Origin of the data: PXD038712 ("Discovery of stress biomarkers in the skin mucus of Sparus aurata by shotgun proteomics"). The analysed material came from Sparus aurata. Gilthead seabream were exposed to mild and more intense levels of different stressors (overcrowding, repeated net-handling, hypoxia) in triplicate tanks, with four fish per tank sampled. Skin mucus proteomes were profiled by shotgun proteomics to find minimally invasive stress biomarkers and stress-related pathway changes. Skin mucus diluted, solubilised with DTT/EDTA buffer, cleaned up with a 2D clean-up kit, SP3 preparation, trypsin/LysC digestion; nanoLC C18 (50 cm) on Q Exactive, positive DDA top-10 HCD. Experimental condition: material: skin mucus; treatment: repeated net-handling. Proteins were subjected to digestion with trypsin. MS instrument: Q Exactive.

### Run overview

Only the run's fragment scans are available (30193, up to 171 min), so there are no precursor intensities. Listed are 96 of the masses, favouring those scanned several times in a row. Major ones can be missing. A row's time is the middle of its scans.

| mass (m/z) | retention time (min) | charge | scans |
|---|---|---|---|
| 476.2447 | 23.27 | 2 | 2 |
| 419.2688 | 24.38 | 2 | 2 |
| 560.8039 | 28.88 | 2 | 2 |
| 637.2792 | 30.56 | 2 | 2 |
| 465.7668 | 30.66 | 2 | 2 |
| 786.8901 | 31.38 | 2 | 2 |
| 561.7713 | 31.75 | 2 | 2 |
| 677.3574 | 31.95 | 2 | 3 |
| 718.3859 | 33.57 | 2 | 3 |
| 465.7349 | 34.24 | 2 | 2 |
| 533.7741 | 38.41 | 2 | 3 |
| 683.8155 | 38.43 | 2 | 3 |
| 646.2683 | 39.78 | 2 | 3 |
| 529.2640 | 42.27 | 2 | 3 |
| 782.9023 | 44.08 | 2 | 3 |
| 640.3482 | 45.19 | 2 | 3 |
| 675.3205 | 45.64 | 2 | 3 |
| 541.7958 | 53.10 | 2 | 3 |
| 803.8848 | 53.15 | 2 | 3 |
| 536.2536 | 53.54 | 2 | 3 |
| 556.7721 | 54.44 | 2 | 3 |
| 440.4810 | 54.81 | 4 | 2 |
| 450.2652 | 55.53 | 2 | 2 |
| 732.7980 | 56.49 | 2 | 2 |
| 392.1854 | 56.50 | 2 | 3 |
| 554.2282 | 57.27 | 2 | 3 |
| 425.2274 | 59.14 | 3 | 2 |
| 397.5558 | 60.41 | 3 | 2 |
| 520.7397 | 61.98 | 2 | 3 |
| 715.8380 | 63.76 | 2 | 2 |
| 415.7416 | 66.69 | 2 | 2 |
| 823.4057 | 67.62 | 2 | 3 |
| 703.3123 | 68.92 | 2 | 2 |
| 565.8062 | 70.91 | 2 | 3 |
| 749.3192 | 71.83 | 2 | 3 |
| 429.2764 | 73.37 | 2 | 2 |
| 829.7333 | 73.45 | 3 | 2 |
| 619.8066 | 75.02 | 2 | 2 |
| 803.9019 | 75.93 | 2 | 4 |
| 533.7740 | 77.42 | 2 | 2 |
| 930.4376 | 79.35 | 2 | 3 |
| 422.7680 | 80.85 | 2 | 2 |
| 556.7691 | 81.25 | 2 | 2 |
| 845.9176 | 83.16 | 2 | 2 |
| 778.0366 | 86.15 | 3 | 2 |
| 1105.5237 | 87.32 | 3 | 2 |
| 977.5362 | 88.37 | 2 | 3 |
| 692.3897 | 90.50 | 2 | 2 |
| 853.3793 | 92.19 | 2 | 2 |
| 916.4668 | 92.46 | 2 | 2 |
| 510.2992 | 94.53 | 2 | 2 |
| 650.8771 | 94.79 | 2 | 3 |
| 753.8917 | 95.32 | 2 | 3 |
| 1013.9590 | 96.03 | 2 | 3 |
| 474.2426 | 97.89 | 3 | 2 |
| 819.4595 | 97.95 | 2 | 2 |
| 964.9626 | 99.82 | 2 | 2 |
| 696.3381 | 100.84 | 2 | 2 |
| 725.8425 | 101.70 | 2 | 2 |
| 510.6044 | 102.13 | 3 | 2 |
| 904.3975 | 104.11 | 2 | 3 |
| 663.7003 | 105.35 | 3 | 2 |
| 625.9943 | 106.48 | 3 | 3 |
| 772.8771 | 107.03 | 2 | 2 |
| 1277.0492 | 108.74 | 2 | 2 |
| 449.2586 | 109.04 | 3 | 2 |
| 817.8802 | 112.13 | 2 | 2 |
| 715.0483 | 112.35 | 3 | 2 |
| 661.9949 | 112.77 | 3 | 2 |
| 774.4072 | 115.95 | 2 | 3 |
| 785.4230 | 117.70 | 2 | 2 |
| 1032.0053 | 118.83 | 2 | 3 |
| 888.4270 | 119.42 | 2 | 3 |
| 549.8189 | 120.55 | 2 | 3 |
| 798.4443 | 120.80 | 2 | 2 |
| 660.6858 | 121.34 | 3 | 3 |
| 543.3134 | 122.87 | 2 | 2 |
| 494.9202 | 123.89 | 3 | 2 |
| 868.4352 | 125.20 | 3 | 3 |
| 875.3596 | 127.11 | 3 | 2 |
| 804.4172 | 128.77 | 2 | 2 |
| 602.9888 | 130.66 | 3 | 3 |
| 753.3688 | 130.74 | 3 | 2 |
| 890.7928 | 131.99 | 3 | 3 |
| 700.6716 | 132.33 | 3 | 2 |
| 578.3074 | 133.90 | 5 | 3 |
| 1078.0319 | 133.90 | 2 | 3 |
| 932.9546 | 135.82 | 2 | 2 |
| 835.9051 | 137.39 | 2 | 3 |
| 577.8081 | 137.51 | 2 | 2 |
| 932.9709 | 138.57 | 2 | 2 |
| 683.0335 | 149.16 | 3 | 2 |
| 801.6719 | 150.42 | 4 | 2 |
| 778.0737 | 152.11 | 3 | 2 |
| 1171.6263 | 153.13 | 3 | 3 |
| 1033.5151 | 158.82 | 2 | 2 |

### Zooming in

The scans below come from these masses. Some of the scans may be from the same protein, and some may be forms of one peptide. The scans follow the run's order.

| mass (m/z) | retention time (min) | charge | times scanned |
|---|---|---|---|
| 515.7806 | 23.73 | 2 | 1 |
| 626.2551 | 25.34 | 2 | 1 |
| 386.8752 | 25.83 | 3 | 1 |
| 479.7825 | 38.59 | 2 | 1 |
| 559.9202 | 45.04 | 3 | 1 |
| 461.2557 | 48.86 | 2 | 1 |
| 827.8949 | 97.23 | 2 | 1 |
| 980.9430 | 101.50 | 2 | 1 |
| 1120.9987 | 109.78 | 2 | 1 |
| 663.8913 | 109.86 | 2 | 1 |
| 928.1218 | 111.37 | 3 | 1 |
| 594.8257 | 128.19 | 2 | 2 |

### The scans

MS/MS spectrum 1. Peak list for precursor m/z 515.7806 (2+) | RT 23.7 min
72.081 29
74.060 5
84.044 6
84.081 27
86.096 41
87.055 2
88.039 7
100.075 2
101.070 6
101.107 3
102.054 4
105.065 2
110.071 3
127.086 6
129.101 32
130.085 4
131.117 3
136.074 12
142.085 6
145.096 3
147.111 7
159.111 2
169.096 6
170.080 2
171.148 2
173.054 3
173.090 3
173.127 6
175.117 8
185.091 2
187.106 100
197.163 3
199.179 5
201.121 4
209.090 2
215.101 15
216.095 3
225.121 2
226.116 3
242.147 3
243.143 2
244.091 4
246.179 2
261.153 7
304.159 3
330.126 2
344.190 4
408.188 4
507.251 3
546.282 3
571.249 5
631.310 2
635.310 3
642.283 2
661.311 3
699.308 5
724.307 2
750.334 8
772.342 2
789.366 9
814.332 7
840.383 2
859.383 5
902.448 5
Potential peptides:
  KIQDIEER: 98%
Source protein: Phosphatidylinositol transfer protein alpha isoform (PITPNA, A0A671Y585)
Assigned peaks: 84.044: imm E-H2O, 84.081: imm K-NH3, 86.096: imm L/I, 88.039: imm D, 101.070: imm Q, 101.107: a1, 102.054: imm E, 175.117: y1, 304.159: y2, 546.282: y4, 661.311: y5, 772.342: y6-NH3, 789.366: y6, 902.448: y7
Likely interfering peptide: DVDGAYM(ox)NK (2+, m/z 514.72): 147.111: y1, 215.101: b2, 261.153: y2, 330.126: b3, 408.188: y3, 571.249: y4, 642.283: y5, 699.308: y6, 814.332: y7

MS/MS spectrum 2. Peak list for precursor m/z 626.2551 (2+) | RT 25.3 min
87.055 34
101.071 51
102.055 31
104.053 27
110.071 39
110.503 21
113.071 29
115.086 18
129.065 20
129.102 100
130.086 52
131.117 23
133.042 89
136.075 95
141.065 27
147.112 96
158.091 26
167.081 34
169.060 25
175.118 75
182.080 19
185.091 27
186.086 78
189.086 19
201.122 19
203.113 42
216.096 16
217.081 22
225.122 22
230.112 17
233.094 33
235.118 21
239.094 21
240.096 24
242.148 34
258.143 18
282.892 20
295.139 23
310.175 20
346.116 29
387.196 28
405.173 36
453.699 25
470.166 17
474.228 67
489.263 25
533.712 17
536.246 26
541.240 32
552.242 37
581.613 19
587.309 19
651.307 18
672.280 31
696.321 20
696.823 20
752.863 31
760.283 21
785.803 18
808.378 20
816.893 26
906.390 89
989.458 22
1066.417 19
Potential peptides:
  ANC(cam)PHMC(cam)AYK: 99%
Source protein: Phosphatidylinositol transfer protein alpha isoform (PITPNA, A0A671Y585)
Assigned peaks: 87.055: imm N, 104.053: imm M, 110.071: imm H, 129.102: y1-H2O, 130.086: y1-NH3, 133.042: imm C(cam), 136.075: imm Y, 147.112: y1, 158.091: a2, 169.060: b2-NH3, 186.086: b2, 310.175: y2, 346.116: b3, 405.173: y6^2, 453.699: y7^2, 533.712: y8^2, 541.240: y4, 672.280: y5, 760.283: PHMC(cam)AY internal, 906.390: y7, 1066.417: y8

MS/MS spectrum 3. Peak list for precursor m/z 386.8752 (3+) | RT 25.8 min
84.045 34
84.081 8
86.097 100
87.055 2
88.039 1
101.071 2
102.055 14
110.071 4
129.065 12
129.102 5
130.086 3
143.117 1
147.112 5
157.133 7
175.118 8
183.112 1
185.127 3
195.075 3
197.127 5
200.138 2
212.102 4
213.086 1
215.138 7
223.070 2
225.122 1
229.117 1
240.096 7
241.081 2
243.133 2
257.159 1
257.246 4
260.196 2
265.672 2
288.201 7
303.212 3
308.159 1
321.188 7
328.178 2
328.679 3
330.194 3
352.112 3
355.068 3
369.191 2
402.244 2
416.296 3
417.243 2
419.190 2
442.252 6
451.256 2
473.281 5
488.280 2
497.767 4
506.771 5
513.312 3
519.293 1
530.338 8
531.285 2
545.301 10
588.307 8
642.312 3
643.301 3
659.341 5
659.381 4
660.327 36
Potential peptides:
  EQELENLRK: 99%
Source protein: Homer scaffold protein 2 (HOMER2, A0A671Y710)
Assigned peaks: 84.045: imm E-H2O, 84.081: imm K-NH3, 86.097: imm L/I, 87.055: imm N, 101.071: imm Q, 102.055: a1, 129.102: y1-H2O, 130.086: y1-NH3, 147.112: y1, 200.138: y3-NH3^2, 215.138: EL-CO internal, 225.122: EL-H2O internal, 240.096: b2-H2O, 241.081: b2-NH3, 243.133: EL internal, 257.159: y4-NH3^2, 265.672: y4^2, 303.212: y2, 321.188: y5-H2O^2, 330.194: y5^2, 416.296: y3, 442.252: y7-H2O^2, 451.256: y7^2, 506.771: y8-NH3^2, 513.312: y4-NH3, 530.338: y4, 659.381: y5

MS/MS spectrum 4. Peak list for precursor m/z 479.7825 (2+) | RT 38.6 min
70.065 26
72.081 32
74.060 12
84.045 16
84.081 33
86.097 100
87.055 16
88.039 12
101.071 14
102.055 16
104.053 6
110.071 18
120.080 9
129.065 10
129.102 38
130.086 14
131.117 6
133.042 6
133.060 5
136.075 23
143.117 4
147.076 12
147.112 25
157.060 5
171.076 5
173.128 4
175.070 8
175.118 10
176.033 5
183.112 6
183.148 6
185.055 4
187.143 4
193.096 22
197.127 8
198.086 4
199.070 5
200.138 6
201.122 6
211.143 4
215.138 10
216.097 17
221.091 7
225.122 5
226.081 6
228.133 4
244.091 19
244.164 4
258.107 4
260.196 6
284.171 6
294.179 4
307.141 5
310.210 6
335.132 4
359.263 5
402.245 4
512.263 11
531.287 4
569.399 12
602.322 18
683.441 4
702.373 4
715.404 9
Potential peptides:
  SSTNPIVLK: 99%
Source protein: Nucleoporin 88 (NUP88, A0A671XLS3)
Assigned peaks: 70.065: imm P, 72.081: imm V, 74.060: imm T, 84.081: imm K-NH3, 86.097: imm L/I, 87.055: imm N, 129.102: y1-H2O, 130.086: y1-NH3, 147.076: a2, 147.112: y1, 157.060: b2-H2O, 175.070: b2, 258.107: b3-H2O, 260.196: y2, 310.210: PIV internal, 359.263: y3, 569.399: y5, 683.441: y6

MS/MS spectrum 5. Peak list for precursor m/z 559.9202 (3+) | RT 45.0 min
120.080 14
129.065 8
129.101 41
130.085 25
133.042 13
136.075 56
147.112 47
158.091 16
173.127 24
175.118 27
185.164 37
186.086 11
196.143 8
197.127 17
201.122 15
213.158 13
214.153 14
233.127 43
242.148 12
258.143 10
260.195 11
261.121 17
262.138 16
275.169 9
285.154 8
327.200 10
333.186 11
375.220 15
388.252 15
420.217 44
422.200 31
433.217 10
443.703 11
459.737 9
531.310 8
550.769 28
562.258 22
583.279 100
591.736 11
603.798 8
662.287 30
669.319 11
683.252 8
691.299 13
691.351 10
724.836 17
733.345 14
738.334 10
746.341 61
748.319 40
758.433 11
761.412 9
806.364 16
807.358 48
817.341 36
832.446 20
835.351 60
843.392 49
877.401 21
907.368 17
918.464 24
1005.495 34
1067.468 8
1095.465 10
Potential peptides:
  RFEEEGSPYYSSAR: 99%
Source protein: Methylcrotonoyl-CoA carboxylase beta chain, mitochondrial (MCCC2, A0A671XJV2)
Assigned peaks: 120.080: imm F, 136.075: imm Y, 158.091: y1-NH3, 175.118: y1, 233.127: PY-CO internal, 261.121: PY internal, 333.186: y3, 420.217: y4, 422.200: y7^2, 433.217: b3, 562.258: b4, 583.279: y5, 691.299: b5, 746.341: y6, 748.319: b6, 807.358: a7, 817.341: b7-H2O, 835.351: b7, 843.392: y7, 1067.468: a9, 1095.465: b9
Likely interfering peptide: ISC(cam)EQILQK (2+, m/z 559.80): 147.112: y1, 201.122: b2, 275.169: y2, 388.252: y3, 758.433: y6, 918.464: y7, 1005.495: y8

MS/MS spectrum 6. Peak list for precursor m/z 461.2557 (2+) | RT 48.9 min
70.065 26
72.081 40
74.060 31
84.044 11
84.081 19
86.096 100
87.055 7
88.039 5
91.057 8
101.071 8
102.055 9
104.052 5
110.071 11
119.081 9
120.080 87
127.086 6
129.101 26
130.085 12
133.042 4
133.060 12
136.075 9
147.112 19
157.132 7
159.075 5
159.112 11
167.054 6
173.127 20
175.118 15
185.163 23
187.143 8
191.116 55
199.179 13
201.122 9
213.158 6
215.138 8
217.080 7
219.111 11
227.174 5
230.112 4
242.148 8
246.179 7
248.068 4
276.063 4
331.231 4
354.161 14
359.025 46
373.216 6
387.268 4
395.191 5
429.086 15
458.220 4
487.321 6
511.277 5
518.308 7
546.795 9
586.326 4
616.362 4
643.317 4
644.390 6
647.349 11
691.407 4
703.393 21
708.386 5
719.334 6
Potential peptides:
  AFSELQVK: 98%
Source protein: Prefoldin subunit 1 (PFDN1, A0A671TU49)
Assigned peaks: 72.081: imm V, 84.044: imm E-H2O, 84.081: imm K-NH3, 86.096: imm L/I, 101.071: imm Q, 102.055: imm E, 120.080: imm F, 129.101: y1-H2O, 130.085: y1-NH3, 147.112: y1, 191.116: a2, 217.080: SE internal, 219.111: b2, 242.148: LQ internal, 246.179: y2, 458.220: SELQ internal, 487.321: y4, 616.362: y5, 703.393: y6

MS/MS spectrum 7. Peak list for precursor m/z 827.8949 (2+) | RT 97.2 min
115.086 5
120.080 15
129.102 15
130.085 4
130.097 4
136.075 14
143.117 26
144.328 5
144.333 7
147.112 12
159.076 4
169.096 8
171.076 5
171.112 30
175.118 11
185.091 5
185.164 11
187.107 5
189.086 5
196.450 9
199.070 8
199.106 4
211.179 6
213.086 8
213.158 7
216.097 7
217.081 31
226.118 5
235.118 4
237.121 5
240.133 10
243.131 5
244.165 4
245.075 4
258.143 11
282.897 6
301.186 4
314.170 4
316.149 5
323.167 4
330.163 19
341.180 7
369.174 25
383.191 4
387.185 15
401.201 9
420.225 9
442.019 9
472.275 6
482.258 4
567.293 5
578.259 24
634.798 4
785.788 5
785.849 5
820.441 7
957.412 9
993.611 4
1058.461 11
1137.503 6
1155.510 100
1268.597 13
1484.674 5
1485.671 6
Potential peptides:
  AVSELPTEC(cam)TFC(cam)LK: 99%
Source protein: Zinc finger TRAF-type-containing protein 1 (ZFTRAF1, A0A671U717)
Assigned peaks: 120.080: imm F, 129.102: y1-H2O, 130.085: y1-NH3, 143.117: a2, 147.112: y1, 169.096: VS-H2O internal, 171.112: b2, 187.107: VS internal, 189.086: SE-CO internal, 199.070: SE-H2O internal, 199.106: PT internal, 217.081: SE internal, 240.133: b3-H2O, 243.131: EL internal, 258.143: b3, 316.149: VSE internal, 330.163: SEL internal, 369.174: b4-H2O, 387.185: b4, 420.225: y3, 482.258: b5-H2O, 567.293: y4, 578.259: y9^2, 634.798: y10^2, 957.412: y7, 1058.461: y8, 1137.503: y9-H2O, 1155.510: y9, 1268.597: y10, 1484.674: y12, 1485.671: y12 13C

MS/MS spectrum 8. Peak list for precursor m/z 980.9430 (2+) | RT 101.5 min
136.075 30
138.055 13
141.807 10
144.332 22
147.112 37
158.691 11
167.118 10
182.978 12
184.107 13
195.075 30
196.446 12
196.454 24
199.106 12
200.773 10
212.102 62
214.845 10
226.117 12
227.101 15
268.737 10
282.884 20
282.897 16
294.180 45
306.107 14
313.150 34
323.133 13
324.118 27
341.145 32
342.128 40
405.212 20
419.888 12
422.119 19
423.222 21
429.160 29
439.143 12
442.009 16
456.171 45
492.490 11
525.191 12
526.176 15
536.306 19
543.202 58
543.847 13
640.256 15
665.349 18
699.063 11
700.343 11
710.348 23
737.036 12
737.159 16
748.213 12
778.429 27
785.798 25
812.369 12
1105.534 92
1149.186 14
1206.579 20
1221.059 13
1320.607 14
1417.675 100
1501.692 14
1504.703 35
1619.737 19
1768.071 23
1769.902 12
Potential peptides: unknown

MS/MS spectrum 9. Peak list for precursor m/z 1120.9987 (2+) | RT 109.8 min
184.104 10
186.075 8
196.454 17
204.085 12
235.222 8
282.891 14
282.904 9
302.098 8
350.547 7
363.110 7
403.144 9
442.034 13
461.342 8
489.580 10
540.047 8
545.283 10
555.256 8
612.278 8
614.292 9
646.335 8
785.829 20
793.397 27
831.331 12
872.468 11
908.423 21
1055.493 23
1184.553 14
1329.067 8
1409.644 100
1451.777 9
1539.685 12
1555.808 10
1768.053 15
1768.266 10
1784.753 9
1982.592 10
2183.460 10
Potential peptides:
  VATGEDEEPQEFDFTC(cam)PIR with an M+1 precursor: 90%
Source protein: Nucleoporin 88 (NUP88, A0A671XLS3)
Assigned peaks: 302.098: GED internal, 403.144: TGED internal, 545.283: y4, 646.335: y5, 793.397: y6, 831.331: b8, 908.423: y7, 1055.493: y8, 1409.644: y11

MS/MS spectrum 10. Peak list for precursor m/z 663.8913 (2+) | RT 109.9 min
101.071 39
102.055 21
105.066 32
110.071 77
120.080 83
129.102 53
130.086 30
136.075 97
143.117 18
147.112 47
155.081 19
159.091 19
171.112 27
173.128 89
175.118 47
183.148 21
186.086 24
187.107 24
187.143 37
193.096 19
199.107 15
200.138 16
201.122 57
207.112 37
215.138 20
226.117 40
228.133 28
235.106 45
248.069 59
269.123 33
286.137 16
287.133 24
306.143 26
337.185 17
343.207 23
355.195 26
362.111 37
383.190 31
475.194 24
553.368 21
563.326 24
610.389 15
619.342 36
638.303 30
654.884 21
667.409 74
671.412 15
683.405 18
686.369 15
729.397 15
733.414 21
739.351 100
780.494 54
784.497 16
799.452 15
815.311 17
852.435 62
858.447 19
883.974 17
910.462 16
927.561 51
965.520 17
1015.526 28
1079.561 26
Potential peptides:
  QGTIFLGGPPLVK: 99%
Source protein: Methylcrotonoyl-CoA carboxylase beta chain, mitochondrial (MCCC2, A0A671XJV2)
Assigned peaks: 101.071: a1, 120.080: imm F, 129.102: y1-H2O, 130.086: y1-NH3, 147.112: y1, 186.086: b2, 228.133: LGG internal, 269.123: b3-H2O, 287.133: b3, 383.190: b4-NH3, 553.368: y5, 610.389: y6, 654.884: p-H2O^2, 667.409: y7, 780.494: y8, 927.561: y9

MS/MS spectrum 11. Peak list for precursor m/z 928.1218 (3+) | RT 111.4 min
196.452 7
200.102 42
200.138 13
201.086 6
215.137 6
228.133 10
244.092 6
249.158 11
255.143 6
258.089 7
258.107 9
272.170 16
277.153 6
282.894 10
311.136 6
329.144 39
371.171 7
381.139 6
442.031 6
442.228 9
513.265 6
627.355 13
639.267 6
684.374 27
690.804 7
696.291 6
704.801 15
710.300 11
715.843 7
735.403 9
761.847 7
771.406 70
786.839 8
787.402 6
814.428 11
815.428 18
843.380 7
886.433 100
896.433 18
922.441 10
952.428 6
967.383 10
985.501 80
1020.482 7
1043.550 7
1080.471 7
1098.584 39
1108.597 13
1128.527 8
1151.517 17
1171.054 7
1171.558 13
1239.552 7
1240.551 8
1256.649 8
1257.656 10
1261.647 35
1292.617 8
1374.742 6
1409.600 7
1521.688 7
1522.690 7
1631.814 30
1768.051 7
Potential peptides:
  AQEIAQQNHMPC(cam)IYLVDSGGANLPR: 99%
Source protein: Methylcrotonoyl-CoA carboxylase beta chain, mitochondrial (MCCC2, A0A671XJV2)
Assigned peaks: 200.102: b2, 200.138: NL-CO internal, 228.133: NL internal, 249.158: IY-CO internal, 255.143: y2-NH3, 258.089: PC(cam) internal, 258.107: QE internal, 272.170: y2, 277.153: IY internal, 311.136: b3-H2O, 329.144: b3, 371.171: PC(cam)I internal, 442.228: b4, 513.265: b5, 627.355: y6, 684.374: y7, 696.291: b12-NH3^2, 704.801: b12^2, 771.406: y8, 886.433: y9, 922.441: p-NH3^3, 985.501: y10, 1020.482: b9, 1098.584: y11, 1151.517: b10, 1171.054: y21^2, 1171.558: y21^2 13C, 1261.647: y12, 1374.742: y13, 1521.688: b13, 1522.690: b13 13C, 1631.814: y15

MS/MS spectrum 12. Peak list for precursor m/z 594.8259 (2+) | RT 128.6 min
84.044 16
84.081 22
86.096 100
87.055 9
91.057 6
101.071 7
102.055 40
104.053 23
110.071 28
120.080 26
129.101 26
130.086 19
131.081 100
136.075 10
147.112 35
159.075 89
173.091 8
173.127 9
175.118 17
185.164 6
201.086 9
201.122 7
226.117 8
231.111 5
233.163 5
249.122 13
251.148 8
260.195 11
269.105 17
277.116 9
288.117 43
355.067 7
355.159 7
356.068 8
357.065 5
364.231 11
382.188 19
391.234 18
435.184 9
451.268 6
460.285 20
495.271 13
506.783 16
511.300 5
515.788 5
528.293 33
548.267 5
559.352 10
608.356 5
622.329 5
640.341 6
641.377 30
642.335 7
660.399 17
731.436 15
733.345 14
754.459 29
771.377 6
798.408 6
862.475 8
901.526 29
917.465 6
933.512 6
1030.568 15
Potential peptides: none found

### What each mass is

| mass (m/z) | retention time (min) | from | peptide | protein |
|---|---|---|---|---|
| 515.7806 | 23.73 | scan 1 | KIQDIEER | PITPNA |
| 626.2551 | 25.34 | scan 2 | ANC(cam)PHMC(cam)AYK | PITPNA |
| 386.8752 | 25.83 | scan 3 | EQELENLRK | HOMER2 |
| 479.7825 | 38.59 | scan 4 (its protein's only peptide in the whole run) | SSTNPIVLK | NUP88 (rests on one peptide) |
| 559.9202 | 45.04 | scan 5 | RFEEEGSPYYSSAR | MCCC2 |
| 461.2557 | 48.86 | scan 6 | AFSELQVK | PFDN1 |
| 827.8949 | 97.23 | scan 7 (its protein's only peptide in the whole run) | AVSELPTEC(cam)TFC(cam)LK | ZFTRAF1 (rests on one peptide) |
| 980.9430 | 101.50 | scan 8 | unassigned | - |
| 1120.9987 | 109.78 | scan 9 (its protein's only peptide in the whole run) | VATGEDEEPQEFDFTC(cam)PIR with an M+1 precursor | NUP88 (rests on one peptide) |
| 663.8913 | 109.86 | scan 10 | QGTIFLGGPPLVK | MCCC2 |
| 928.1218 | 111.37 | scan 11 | AQEIAQQNHMPC(cam)IYLVDSGGANLPR | MCCC2 |
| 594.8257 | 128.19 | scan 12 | unassigned | - |

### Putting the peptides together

- Scans 1 and 2: 2 peptides of Phosphatidylinositol transfer protein alpha isoform (PITPNA, A0A671Y585). These scans cover residues 175-184 and 202-209 of its 259 residues.
- Scans 4 and 9: 2 peptides of Nucleoporin 88 (NUP88, A0A671XLS3). These scans cover residues 354-372 and 517-525 of its 718 residues.
- Scans 5, 10 and 11: 3 peptides of Methylcrotonoyl-CoA carboxylase beta chain, mitochondrial (MCCC2, A0A671XJV2). These scans cover residues 157-181, 237-249 and 513-526 of its 564 residues.